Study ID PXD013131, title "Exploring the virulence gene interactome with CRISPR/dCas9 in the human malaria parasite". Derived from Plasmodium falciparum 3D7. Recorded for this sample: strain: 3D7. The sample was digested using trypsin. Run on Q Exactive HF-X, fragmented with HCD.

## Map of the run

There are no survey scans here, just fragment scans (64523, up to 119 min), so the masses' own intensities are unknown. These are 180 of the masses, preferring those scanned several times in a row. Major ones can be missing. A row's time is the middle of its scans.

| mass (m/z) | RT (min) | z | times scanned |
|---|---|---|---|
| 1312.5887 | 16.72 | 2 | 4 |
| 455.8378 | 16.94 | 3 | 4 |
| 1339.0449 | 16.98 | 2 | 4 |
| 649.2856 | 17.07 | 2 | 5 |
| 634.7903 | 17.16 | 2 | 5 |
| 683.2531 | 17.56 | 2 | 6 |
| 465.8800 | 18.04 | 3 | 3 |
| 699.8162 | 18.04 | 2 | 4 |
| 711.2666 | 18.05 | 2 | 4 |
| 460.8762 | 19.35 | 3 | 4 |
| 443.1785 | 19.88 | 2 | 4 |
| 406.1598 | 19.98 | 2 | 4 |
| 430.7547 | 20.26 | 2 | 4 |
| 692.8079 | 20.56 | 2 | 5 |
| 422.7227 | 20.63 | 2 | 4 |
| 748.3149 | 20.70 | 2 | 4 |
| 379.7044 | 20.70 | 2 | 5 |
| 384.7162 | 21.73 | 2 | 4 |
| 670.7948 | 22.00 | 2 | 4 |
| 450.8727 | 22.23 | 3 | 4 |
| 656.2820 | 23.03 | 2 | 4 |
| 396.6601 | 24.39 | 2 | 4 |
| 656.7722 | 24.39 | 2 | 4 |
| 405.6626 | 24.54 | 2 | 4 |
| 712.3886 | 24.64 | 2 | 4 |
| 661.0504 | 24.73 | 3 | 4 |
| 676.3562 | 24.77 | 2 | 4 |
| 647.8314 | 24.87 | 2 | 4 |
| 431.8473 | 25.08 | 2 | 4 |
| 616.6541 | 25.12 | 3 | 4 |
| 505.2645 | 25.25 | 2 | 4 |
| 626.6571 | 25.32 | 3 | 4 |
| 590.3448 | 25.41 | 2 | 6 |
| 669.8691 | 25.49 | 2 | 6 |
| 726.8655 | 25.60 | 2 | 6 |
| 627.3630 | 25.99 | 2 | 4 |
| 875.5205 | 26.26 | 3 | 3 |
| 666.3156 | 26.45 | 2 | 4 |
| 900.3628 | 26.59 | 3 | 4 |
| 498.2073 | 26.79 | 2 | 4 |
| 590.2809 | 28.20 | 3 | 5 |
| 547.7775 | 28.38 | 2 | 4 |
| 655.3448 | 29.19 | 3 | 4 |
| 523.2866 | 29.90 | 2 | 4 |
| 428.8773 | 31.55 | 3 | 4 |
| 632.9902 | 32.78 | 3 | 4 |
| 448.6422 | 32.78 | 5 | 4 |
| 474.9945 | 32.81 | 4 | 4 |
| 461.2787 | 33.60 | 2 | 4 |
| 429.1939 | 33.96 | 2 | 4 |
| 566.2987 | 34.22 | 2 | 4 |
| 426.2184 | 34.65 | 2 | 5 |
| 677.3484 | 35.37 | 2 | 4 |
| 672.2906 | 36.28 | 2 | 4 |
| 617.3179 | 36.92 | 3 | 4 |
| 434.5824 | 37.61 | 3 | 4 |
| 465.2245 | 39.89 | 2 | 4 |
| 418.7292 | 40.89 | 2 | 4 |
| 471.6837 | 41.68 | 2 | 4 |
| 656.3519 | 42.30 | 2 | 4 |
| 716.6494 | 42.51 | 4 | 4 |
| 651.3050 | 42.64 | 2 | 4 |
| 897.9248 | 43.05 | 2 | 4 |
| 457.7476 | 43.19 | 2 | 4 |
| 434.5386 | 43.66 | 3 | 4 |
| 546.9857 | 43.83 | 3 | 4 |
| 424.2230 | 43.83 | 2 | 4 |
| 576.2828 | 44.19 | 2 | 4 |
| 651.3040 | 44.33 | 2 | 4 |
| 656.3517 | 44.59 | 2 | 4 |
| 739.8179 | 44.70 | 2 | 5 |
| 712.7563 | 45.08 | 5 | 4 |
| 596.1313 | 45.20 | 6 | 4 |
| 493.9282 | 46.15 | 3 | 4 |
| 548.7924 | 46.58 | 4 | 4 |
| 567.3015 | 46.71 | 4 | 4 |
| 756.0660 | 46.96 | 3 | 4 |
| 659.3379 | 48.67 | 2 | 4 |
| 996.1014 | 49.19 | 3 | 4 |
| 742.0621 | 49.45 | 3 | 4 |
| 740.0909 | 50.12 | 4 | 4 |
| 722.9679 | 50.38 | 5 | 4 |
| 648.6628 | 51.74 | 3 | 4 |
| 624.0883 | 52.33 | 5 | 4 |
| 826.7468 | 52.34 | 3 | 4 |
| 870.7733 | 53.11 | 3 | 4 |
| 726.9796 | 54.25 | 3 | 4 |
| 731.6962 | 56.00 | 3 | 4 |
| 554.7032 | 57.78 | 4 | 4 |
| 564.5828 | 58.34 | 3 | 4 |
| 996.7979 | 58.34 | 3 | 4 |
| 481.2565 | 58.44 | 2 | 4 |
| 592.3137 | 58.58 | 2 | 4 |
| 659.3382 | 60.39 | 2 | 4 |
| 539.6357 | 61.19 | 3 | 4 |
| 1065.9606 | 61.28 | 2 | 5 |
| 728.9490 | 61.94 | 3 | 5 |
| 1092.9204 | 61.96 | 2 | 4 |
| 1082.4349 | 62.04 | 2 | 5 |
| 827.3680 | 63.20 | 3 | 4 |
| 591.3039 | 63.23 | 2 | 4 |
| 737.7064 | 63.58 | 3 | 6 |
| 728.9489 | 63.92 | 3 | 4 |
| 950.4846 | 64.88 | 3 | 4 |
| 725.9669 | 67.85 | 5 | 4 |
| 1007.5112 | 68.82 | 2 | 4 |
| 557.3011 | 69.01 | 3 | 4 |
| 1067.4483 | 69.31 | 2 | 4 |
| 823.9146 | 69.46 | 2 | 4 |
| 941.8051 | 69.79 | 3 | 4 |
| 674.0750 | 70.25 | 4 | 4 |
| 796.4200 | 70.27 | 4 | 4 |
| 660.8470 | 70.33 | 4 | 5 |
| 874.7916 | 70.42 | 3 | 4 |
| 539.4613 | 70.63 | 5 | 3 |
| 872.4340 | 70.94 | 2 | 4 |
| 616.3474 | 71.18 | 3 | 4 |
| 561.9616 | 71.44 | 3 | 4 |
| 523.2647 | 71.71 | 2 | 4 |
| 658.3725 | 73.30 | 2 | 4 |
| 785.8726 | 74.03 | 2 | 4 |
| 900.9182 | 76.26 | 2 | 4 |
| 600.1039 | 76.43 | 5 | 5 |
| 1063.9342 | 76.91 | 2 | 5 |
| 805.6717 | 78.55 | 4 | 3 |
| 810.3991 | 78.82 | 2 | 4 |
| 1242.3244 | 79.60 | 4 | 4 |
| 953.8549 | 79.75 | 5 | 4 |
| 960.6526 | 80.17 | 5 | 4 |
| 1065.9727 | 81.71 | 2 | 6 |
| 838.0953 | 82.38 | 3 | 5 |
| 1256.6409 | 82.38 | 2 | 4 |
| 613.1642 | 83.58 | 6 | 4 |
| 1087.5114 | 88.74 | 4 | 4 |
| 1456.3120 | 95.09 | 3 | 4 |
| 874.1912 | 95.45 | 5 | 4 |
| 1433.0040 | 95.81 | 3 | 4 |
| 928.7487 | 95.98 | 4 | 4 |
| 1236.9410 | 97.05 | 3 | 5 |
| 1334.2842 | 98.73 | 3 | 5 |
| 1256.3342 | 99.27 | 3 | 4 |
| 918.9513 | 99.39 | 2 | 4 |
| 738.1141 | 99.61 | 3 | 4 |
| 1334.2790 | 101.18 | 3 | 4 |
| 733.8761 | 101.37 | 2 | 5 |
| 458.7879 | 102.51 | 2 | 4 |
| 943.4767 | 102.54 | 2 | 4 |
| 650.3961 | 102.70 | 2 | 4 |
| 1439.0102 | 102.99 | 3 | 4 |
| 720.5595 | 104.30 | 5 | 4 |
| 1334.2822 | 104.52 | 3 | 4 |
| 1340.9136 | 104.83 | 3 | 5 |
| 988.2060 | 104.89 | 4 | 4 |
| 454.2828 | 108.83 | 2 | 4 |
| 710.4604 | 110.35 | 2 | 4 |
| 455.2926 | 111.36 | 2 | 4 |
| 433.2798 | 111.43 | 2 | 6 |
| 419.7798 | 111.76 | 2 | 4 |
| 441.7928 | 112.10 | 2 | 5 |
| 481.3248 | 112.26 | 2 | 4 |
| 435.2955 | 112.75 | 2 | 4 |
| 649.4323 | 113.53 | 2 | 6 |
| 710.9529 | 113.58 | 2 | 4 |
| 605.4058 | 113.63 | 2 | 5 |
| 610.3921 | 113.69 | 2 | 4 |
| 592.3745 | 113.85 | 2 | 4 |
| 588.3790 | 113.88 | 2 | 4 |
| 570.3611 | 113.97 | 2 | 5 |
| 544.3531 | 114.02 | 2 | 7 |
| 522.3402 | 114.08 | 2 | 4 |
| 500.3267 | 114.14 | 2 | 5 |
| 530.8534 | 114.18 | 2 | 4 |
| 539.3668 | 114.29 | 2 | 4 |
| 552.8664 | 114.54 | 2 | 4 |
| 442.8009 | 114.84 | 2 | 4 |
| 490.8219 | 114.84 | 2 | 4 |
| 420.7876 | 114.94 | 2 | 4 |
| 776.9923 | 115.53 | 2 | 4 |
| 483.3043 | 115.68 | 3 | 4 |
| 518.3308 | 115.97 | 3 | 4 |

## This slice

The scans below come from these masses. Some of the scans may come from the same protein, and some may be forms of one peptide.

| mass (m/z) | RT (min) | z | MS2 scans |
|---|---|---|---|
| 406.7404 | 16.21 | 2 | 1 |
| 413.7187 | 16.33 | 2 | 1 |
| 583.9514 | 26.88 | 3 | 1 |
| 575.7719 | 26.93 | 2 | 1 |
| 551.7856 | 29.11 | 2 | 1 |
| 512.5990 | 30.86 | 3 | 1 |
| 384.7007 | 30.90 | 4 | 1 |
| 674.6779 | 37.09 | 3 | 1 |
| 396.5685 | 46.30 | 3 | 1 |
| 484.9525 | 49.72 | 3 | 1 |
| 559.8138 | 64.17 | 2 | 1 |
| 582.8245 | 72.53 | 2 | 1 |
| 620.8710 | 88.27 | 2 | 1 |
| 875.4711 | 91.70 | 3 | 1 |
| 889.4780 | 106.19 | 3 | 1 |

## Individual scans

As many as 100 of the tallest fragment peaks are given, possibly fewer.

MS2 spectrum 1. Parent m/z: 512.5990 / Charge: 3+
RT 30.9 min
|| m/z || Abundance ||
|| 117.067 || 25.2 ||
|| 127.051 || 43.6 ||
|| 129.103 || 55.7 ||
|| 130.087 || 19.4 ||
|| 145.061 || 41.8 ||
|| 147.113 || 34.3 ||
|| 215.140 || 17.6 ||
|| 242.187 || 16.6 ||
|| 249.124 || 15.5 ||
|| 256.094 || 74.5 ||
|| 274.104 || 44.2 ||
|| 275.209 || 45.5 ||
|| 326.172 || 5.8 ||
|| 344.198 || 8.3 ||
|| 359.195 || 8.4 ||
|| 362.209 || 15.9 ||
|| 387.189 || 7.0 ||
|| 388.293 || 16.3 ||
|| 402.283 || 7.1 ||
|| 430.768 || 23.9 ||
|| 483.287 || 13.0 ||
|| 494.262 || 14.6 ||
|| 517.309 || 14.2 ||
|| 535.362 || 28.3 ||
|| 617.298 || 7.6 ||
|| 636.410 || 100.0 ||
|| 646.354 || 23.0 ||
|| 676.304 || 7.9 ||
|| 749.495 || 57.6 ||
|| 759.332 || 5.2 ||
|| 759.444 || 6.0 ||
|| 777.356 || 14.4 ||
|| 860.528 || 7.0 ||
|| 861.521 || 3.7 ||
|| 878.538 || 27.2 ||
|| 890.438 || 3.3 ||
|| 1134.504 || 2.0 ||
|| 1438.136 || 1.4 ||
Ions assigned: 402.283 is y3, 517.309 is y4, 646.354 is y5, 759.444 is y6, 676.304 is b6, 777.356 is b7, 890.438 is b8, 1134.504 is b10, 617.298 is b11²⁺, 759.332 is b7-H2O
Hits:
- FGREDATLEDVKR (90%)

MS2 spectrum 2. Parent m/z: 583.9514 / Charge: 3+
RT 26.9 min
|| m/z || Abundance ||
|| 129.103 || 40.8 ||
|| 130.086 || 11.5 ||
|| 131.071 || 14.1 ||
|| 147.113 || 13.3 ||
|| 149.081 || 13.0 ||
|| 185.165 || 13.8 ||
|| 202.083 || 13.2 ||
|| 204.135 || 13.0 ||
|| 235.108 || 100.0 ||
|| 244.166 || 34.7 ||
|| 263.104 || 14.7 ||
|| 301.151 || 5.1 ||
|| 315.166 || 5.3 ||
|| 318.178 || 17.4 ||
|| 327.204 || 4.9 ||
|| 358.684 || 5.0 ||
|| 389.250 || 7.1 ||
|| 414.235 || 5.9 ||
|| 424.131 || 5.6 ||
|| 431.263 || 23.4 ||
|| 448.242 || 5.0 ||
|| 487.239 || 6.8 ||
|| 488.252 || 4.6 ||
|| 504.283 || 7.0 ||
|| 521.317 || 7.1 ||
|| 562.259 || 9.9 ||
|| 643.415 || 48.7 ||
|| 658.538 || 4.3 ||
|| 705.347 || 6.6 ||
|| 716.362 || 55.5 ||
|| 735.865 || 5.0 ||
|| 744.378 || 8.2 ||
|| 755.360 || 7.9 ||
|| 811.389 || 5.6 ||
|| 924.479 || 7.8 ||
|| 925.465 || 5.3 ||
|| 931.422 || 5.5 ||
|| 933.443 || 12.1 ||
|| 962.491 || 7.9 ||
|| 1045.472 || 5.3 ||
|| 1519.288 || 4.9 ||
Ions assigned: 147.113 is y1, 389.250 is y3, 504.283 is y4, 716.362 is y6, 358.684 is y6²⁺, 744.378 is y13²⁺, 263.104 is b2, 705.347 is b6, 933.443 is b8, 129.103 is y1-H2O, 130.086 is y1-NH3, 301.151 is y5-H2O²⁺, 735.865 is y13-NH3²⁺, 235.108 is a2, 202.083 is internal SN, 315.166 is internal SNL
Hits:
- DFSNLKNNTPDDNKK (99%)

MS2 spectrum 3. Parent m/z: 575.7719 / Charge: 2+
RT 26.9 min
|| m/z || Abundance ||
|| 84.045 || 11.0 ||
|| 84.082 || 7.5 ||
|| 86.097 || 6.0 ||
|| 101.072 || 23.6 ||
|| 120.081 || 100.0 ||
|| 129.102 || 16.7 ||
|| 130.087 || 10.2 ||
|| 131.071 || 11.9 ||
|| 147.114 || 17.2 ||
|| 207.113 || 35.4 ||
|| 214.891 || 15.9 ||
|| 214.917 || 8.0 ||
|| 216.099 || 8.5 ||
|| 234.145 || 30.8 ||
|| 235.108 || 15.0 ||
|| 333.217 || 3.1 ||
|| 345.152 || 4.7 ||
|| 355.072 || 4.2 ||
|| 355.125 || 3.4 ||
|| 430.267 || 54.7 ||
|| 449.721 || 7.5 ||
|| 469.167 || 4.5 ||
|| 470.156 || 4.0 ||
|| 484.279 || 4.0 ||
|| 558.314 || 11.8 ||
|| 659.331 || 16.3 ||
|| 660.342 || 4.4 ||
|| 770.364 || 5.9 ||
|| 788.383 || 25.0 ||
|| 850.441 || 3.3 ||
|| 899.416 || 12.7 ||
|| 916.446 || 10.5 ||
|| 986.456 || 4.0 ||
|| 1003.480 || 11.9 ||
Ions assigned: 147.114 is y1, 234.145 is y2, 333.217 is y3, 430.267 is y4, 659.331 is y6, 788.383 is y7, 916.446 is y8, 1003.480 is y9, 235.108 is b2, 129.102 is y1-H2O, 130.087 is y1-NH3, 770.364 is y7-H2O, 899.416 is y8-NH3, 449.721 is y8-H2O²⁺, 986.456 is y9-NH3, 345.152 is b3-H2O, 207.113 is a2, 216.099 is internal SQ, 84.045 is imm. E-H2O, 84.082 is imm. K-NH3, 101.072 is imm. Q, 120.081 is imm. F
Hits:
- FSQENDPVSK (99%)

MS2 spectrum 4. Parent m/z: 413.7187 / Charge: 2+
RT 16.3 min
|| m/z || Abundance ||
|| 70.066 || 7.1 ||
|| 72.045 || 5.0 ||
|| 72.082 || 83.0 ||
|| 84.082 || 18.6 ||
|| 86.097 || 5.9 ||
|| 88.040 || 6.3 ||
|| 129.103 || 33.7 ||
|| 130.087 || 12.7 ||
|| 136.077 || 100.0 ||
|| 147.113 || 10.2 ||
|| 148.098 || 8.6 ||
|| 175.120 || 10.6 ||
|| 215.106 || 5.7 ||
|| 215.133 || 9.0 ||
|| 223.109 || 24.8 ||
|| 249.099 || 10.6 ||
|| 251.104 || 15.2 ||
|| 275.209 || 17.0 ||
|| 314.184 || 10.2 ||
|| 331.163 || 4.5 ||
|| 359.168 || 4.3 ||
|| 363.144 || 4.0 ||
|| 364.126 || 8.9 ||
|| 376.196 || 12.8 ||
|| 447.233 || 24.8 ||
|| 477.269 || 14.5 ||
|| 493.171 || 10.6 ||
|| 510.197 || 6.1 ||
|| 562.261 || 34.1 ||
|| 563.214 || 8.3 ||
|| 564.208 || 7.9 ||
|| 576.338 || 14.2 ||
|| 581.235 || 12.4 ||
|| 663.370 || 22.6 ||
Ions assigned: 147.113 is y1, 275.209 is y2, 477.269 is y4, 576.338 is y5, 663.370 is y6, 251.104 is b2, 129.103 is y1-H2O, 130.087 is y1-NH3, 223.109 is a2, 331.163 is internal SDK, 72.082 is imm. V, 84.082 is imm. K-NH3, 88.040 is imm. D, 136.077 is imm. Y
Hits:
- YSVSDKK (99%)

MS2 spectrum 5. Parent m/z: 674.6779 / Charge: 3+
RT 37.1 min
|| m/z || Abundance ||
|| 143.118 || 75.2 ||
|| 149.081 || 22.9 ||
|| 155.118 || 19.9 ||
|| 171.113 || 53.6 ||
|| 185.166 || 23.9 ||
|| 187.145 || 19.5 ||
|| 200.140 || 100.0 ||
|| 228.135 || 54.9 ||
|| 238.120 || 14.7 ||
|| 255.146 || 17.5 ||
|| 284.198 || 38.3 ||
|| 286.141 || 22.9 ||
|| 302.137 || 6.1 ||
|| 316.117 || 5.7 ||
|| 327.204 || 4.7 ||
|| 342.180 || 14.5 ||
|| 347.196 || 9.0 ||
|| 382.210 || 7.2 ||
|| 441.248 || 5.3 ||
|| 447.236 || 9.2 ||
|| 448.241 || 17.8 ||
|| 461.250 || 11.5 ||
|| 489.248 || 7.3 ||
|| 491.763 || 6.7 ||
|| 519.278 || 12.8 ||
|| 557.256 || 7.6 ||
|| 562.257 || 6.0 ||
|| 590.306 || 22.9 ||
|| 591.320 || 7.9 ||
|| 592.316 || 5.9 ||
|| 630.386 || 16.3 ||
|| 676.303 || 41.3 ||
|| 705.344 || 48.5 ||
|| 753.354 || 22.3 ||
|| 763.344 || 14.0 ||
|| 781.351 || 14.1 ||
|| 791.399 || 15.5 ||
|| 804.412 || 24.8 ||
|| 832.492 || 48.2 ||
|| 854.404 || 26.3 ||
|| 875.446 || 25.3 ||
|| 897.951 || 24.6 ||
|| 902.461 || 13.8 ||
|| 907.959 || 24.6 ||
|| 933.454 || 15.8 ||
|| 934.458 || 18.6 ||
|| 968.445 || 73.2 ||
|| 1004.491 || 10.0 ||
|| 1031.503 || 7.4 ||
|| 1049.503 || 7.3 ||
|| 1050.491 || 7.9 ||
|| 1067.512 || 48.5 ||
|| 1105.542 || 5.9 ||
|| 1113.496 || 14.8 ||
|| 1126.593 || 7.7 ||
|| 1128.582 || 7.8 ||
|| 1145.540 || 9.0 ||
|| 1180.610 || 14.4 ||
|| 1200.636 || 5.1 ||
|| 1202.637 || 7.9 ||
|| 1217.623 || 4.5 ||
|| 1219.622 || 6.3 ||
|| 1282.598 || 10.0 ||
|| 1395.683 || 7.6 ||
Ions assigned: 489.248 is y4, 781.351 is y6, 1031.503 is y8, 1145.540 is y9, 1282.598 is y10, 1395.683 is y11, 791.399 is y13²⁺, 897.951 is y15²⁺, 228.135 is b2, 342.180 is b3, 441.248 is b4, 763.344 is y6-H2O, 200.140 is a2, 327.204 is internal INV
Hits:
- NINVSVIHNHIYENNNK (99%)

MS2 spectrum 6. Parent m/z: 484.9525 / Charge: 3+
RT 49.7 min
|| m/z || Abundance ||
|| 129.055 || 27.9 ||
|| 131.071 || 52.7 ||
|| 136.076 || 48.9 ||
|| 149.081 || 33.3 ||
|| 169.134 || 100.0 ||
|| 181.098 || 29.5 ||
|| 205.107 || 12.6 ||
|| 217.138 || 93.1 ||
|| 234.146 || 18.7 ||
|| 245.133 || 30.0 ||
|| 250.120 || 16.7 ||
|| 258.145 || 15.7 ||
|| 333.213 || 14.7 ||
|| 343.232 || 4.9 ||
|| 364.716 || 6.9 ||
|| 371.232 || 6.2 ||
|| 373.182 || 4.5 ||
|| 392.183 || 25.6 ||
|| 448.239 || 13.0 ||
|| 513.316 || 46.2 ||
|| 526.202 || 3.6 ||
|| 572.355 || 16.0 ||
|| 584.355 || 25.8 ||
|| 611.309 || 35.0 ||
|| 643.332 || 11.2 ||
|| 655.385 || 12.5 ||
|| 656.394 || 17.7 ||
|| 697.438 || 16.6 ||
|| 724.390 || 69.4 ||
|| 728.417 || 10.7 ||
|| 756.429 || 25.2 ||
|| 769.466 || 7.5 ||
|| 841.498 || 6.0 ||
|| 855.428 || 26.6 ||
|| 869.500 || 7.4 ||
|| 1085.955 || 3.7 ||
Ions assigned: 513.316 is y4, 584.355 is y5, 697.438 is y6, 643.332 is b6, 869.500 is b8
Hits:
- GFRPQGLIAPIQR (90%)

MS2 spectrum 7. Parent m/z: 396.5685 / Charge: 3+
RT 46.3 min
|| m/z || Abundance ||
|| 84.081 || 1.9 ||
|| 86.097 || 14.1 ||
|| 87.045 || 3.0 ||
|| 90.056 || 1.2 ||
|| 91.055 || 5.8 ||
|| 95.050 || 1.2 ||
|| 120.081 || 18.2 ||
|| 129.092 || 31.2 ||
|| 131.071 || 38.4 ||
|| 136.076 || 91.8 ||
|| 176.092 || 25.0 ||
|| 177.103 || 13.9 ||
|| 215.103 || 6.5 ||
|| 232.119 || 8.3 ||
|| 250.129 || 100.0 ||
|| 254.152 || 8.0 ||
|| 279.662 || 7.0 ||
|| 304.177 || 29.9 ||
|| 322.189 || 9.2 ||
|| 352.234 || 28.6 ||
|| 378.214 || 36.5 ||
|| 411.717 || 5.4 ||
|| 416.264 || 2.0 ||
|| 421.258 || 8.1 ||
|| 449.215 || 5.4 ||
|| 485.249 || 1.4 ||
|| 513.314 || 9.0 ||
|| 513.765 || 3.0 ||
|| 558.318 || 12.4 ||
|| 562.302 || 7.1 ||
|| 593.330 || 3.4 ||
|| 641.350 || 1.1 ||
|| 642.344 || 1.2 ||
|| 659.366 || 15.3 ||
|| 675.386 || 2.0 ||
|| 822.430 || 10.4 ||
Ions assigned: 416.264 is y3, 513.314 is y4, 449.215 is b3, 562.302 is b4, 675.386 is b5, 378.214 is b6-NH3²⁺, 86.097 is imm. L/I, 136.076 is imm. Y
Hits:
- RYELIPLQR (98%)
Apparently also in the isolation window: YGFYTHVFR (3+, m/z 397.20): 322.189 is y2, 421.258 is y3, 558.318 is y4, 659.366 is y5, 822.430 is y6

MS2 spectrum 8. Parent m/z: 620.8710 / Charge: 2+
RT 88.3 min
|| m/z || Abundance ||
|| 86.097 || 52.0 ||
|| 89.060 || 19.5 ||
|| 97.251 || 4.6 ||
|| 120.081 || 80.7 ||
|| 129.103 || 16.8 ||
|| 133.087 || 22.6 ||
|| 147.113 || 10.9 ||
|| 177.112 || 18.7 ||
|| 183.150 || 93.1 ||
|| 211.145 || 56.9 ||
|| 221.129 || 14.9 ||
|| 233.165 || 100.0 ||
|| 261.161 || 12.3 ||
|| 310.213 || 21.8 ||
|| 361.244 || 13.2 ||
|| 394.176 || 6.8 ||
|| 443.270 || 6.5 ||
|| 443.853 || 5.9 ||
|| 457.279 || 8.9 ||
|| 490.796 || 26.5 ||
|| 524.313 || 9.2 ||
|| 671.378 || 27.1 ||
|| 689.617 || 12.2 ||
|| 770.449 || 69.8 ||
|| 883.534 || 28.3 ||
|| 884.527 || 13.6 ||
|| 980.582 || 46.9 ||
Ions assigned: 147.113 is y1, 361.244 is y3, 524.313 is y4, 671.378 is y5, 770.449 is y6, 883.534 is y7, 980.582 is y8, 490.796 is y8²⁺, 261.161 is b2, 129.103 is y1-H2O, 233.165 is a2, 183.150 is internal IP-CO, 211.145 is internal IP, 310.213 is internal PLV, 457.279 is internal PLVF, 86.097 is imm. L/I, 120.081 is imm. F
Hits:
- FIPLVFYTLK (99%)

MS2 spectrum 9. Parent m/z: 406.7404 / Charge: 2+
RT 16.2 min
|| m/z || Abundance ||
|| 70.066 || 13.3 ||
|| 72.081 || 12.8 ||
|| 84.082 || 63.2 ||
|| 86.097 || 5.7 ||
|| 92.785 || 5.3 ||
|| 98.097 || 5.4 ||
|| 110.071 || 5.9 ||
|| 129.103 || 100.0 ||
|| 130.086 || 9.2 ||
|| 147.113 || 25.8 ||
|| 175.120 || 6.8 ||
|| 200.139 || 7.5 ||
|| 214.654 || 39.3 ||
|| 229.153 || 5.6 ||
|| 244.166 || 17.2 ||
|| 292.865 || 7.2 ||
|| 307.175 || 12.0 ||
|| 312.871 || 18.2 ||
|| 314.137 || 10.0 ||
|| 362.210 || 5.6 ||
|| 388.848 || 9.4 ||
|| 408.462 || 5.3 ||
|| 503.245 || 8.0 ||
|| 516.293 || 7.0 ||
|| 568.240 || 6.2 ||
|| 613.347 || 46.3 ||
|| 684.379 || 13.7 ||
Ions assigned: 175.120 is y1, 516.293 is y4, 613.347 is y5, 307.175 is y5²⁺, 684.379 is y6, 200.139 is b2, 70.066 is imm. P, 84.082 is imm. K-NH3, 86.097 is imm. L/I
Hits:
- KAPNNLR (99%)

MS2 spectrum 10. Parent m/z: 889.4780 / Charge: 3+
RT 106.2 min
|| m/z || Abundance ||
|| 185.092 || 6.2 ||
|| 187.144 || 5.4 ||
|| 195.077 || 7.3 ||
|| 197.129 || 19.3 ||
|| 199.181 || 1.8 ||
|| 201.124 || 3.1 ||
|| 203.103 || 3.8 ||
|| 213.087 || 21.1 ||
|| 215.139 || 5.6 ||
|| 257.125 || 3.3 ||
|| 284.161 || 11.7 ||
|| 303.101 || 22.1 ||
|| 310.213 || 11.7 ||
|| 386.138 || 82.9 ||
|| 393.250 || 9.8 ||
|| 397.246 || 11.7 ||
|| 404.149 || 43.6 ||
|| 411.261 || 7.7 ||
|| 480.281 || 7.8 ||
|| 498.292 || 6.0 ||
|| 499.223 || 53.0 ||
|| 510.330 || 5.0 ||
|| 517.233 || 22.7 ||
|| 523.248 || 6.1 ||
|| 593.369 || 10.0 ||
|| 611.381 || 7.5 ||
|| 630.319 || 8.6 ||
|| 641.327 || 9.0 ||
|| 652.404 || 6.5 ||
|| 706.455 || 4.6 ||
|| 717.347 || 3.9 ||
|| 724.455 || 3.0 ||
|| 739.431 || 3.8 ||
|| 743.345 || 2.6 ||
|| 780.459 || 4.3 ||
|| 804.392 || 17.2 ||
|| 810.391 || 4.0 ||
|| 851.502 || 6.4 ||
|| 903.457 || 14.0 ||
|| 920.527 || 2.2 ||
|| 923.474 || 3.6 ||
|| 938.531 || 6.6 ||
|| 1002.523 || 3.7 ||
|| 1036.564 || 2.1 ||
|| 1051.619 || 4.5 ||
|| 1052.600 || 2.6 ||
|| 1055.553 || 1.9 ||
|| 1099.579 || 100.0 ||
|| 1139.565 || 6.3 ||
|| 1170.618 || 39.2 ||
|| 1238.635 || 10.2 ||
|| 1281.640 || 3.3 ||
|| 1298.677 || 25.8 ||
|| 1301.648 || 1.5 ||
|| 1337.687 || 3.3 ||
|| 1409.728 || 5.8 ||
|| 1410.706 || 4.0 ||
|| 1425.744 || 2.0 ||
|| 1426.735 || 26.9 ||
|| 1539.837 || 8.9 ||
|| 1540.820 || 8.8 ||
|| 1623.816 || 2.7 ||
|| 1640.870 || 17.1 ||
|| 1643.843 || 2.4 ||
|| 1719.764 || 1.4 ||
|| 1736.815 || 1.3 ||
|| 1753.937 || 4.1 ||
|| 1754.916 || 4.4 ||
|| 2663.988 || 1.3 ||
Ions assigned: 641.327 is y5, 804.392 is y6, 903.457 is y7, 1002.523 is y8, 1099.579 is y9, 1170.618 is y10, 1298.677 is y11, 1426.735 is y12, 1640.870 is y14, 1753.937 is y15, 303.101 is b2, 404.149 is b3, 517.233 is b4, 630.319 is b5, 717.347 is b6, 523.248 is y4-NH3, 1281.640 is y11-NH3, 386.138 is b3-H2O, 499.223 is b4-H2O, 185.092 is internal SP, 187.144 is internal TI-CO, 197.129 is internal PV, 201.124 is internal IS, 203.103 is internal TT, 215.139 is internal TI, 257.125 is internal QQ, 284.161 is internal SPV, 310.213 is internal PVI, 397.246 is internal ISPV, 411.261 is internal IISP, 652.404 is internal PVITLQ
Hits:
- (ac)-METIISPVITLQQAPVVYTTTYR (99%)

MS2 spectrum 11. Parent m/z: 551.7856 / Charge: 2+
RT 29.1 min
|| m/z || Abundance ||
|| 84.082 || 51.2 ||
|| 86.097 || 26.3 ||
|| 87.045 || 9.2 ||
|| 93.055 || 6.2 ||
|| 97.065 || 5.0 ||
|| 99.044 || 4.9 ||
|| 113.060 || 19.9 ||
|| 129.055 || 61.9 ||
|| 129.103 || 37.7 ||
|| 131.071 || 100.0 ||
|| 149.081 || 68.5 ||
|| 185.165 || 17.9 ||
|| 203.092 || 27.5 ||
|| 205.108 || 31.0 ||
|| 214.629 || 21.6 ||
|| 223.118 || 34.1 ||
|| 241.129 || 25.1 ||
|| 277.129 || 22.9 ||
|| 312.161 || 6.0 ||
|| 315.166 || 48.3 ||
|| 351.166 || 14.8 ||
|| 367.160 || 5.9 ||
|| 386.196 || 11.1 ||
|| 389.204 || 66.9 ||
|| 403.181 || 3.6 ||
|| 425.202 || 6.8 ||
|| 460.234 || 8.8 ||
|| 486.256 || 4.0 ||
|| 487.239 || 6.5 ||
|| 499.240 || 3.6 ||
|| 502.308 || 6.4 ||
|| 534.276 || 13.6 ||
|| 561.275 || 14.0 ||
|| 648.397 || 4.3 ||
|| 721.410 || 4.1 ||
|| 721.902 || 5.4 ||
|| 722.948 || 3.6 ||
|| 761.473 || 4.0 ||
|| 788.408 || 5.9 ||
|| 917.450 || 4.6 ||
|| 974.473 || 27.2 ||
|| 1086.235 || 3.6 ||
Ions assigned: 561.275 is y4, 788.408 is y6, 917.450 is y7, 974.473 is y8, 315.166 is b3, 386.196 is y6-NH3²⁺, 84.082 is imm. K-NH3, 86.097 is imm. L/I
Hits:
- KGENIWEAR (99%)

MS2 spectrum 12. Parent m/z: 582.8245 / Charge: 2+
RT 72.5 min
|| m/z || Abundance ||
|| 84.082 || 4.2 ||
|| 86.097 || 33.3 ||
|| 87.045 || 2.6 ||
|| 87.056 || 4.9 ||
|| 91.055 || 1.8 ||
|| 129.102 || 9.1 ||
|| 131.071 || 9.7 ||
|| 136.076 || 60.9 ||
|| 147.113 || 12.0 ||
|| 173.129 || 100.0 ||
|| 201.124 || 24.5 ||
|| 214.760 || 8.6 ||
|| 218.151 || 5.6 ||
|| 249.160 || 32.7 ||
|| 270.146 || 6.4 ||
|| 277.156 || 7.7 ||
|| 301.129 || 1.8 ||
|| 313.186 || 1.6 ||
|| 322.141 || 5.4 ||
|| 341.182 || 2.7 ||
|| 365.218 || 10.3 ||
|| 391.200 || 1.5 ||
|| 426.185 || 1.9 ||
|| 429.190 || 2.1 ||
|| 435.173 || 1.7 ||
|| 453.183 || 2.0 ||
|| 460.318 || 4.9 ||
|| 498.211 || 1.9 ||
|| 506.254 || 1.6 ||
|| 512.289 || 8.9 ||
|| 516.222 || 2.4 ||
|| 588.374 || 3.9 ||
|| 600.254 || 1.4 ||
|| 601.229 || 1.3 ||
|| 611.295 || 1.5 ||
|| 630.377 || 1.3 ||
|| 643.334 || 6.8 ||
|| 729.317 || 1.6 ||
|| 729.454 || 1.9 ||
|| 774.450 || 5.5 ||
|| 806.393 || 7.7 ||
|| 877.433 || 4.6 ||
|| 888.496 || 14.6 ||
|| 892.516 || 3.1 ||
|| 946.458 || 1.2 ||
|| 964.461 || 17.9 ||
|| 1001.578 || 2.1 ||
Ions assigned: 147.113 is y1, 460.318 is y4, 588.374 is y5, 774.450 is y6, 888.496 is y7, 1001.578 is y8, 277.156 is b2, 391.200 is b3, 129.102 is y1-H2O, 249.160 is a2, 429.190 is internal NWQ, 516.222 is internal NWQS, 84.082 is imm. K-NH3, 86.097 is imm. L/I, 87.056 is imm. N, 136.076 is imm. Y
Hits:
- YLNWQSILK (99%)
Apparently also in the isolation window: SLSAYMFFAK (2+, m/z 582.79): 201.124 is b2, 218.151 is y2, 365.218 is y3, 512.289 is y4, 806.393 is y6, 877.433 is y7, 964.461 is y8

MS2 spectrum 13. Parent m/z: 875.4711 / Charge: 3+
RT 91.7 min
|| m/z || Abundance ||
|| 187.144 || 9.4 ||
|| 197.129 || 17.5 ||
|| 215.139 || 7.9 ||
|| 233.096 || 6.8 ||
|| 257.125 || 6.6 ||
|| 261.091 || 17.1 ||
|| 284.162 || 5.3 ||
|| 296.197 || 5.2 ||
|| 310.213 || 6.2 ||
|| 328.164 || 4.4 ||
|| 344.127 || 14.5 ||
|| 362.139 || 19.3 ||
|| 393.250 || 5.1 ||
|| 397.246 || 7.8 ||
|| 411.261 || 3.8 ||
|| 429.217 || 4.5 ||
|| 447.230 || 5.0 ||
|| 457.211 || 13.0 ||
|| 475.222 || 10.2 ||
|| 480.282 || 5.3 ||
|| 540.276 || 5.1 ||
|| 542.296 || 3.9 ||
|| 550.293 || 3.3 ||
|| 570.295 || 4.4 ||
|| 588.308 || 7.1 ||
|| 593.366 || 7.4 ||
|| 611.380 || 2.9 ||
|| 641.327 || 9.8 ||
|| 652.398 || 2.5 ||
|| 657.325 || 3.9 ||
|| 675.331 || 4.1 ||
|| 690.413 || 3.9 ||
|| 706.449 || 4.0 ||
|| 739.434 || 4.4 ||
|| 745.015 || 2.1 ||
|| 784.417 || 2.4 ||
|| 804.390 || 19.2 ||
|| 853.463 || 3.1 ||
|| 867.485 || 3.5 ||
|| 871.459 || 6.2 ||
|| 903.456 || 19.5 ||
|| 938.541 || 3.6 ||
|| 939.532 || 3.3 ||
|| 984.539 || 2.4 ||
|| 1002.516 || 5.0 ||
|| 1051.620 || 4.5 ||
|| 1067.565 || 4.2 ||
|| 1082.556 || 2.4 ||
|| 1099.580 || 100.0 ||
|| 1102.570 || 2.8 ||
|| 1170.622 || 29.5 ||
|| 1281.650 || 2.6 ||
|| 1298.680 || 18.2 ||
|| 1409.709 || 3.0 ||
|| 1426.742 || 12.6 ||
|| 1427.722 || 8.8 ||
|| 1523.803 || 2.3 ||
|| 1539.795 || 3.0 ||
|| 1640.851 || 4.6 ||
Relative to scan 10, this peptide measures about 42.02 Da lighter. Recurring here: scan 10's y6, y7, y8, y9, y10, y11, y12 and y14. Moved by the same mass: that scan's b3 to 362.139, b4 to 475.222, b5 to 588.308, b6 to 675.331.
Ions assigned: 540.276 is y4, 641.327 is y5, 804.390 is y6, 903.456 is y7, 1002.516 is y8, 1099.580 is y9, 550.293 is y9²⁺, 1170.622 is y10, 1298.680 is y11, 1426.742 is y12, 1539.795 is y13, 1640.851 is y14, 261.091 is b2, 362.139 is b3, 475.222 is b4, 588.308 is b5, 675.331 is b6, 871.459 is b8, 984.539 is b9, 1082.556 is y9-NH3, 1281.650 is y11-NH3, 1409.709 is y12-NH3, 344.127 is b3-H2O, 457.211 is b4-H2O, 570.295 is b5-H2O, 657.325 is b6-H2O, 853.463 is b8-H2O, 1067.565 is b10-H2O, 233.096 is a2, 447.230 is a4, 187.144 is internal TI-CO, 197.129 is internal PV, 215.139 is internal TI, 257.125 is internal QQ, 284.162 is internal SPV, 296.197 is internal PVV, 310.213 is internal PVI, 328.164 is internal QQA, 397.246 is internal ISPV, 411.261 is internal IISP, 652.398 is internal PVITLQ
Hits:
- METIISPVITLQQAPVVYTTTYR (99%)

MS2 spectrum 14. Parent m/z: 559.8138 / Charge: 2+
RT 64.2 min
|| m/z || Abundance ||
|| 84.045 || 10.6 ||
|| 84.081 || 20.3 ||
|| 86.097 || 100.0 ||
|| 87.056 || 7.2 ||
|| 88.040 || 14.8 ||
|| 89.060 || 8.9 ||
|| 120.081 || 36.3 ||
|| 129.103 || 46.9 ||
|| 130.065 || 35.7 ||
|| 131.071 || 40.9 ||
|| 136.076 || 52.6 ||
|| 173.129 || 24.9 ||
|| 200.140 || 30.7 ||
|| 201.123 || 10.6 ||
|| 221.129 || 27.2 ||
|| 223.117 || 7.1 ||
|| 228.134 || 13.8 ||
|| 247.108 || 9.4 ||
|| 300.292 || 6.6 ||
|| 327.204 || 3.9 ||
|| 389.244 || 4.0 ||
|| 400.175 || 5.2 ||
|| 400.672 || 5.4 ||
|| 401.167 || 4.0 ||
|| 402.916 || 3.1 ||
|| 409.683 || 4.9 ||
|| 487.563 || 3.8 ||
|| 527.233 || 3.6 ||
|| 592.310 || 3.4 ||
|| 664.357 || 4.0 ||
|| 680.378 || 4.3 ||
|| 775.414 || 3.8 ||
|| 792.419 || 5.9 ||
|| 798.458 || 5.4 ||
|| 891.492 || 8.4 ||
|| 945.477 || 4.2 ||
Ions assigned: 389.244 is y3, 664.357 is y5, 792.419 is y6, 891.492 is y7, 228.134 is b2, 327.204 is b3, 129.103 is y1-H2O, 87.056 is a1, 200.140 is a2, 84.045 is imm. E-H2O, 84.081 is imm. K-NH3, 86.097 is imm. L/I, 120.081 is imm. F
Hits:
- NLVQQFLEK (98%)

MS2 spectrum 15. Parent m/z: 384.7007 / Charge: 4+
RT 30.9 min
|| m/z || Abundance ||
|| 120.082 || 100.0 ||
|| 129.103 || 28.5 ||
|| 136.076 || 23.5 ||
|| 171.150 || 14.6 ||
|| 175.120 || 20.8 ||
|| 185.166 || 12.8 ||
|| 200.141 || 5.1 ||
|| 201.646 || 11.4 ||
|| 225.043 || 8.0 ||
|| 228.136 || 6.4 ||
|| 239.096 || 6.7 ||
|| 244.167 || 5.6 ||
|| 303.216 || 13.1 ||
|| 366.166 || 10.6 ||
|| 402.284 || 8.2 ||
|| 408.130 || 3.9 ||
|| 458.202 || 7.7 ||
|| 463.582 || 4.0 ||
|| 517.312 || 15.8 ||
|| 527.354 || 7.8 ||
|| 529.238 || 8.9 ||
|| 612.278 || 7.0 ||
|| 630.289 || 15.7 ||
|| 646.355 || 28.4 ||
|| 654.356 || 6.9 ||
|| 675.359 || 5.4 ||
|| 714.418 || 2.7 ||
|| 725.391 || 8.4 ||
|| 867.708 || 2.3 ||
Same neutral mass as scan 1, in a different charge state and at about the same time. The peaks in common include scan 1's y3, y4 and y5.
Ions assigned: 175.120 is y1, 303.216 is y2, 402.284 is y3, 201.646 is y3²⁺, 517.312 is y4, 646.355 is y5, 463.582 is y12³⁺, 458.202 is internal GRED, 120.082 is imm. F
Hits:
- FGREDATLEDVKR (99%)

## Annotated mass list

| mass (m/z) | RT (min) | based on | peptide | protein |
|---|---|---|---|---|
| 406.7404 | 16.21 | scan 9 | KAPNNLR | PF3D7_0523000 |
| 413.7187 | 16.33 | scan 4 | YSVSDKK | RNA-binding protein, putative (Q8IIQ7) |
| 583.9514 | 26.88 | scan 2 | DFSNLKNNTPDDNKK | RNA-binding protein, putative (Q8IIQ7) |
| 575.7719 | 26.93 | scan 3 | FSQENDPVSK | Cytoadherence linked asexual protein 9 (Q8I2G2) |
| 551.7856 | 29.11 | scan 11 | KGENIWEAR | RNA-binding protein, putative (Q8IIQ7) |
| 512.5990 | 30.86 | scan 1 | FGREDATLEDVKR | PF3D7_0523000 |
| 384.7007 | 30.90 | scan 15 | FGREDATLEDVKR | PF3D7_0523000 |
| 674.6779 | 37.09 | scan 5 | NINVSVIHNHIYENNNK | RNA-binding protein, putative (Q8IIQ7) |
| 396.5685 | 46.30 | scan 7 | RYELIPLQR | Cytoadherence linked asexual protein 9 (Q8I2G2) |
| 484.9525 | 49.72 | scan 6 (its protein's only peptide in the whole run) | GFRPQGLIAPIQR | Uncharacterized protein (Q8I4Y4) (rests on one peptide) |
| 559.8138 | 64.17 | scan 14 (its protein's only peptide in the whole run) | NLVQQFLEK | Uncharacterized protein (A0A143ZYA5) (rests on one peptide) |
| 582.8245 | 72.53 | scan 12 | YLNWQSILK | Cytoadherence linked asexual protein 9 (Q8I2G2) |
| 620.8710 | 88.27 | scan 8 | FIPLVFYTLK | Cytoadherence linked asexual protein 9 (Q8I2G2) |
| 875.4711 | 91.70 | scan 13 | METIISPVITLQQAPVVYTTTYR | Uncharacterized protein (C0H5B0) |
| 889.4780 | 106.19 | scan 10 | (ac)-METIISPVITLQQAPVVYTTTYR | Uncharacterized protein (C0H5B0) |

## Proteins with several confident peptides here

- Scans 1, 9 and 15: 2 peptides of Multidrug resistance protein 1 (PF3D7_0523000, Q7K6A5). These scans cover residues 770-776 and 1271-1283 of its 1419 residues.
- Scans 2, 4, 5 and 11: 4 peptides of RNA-binding protein, putative (PF3D7_1110400, Q8IIQ7). These scans cover residues 672-703, 1061-1069 and 1313-1319 of its 1483 residues.
- Scans 3, 7, 8 and 12: 4 peptides of Cytoadherence linked asexual protein 9 (PF3D7_0935800, Q8I2G2). These scans cover residues 284-292, 412-421, 1076-1085 and 1326-1334 of its 1340 residues.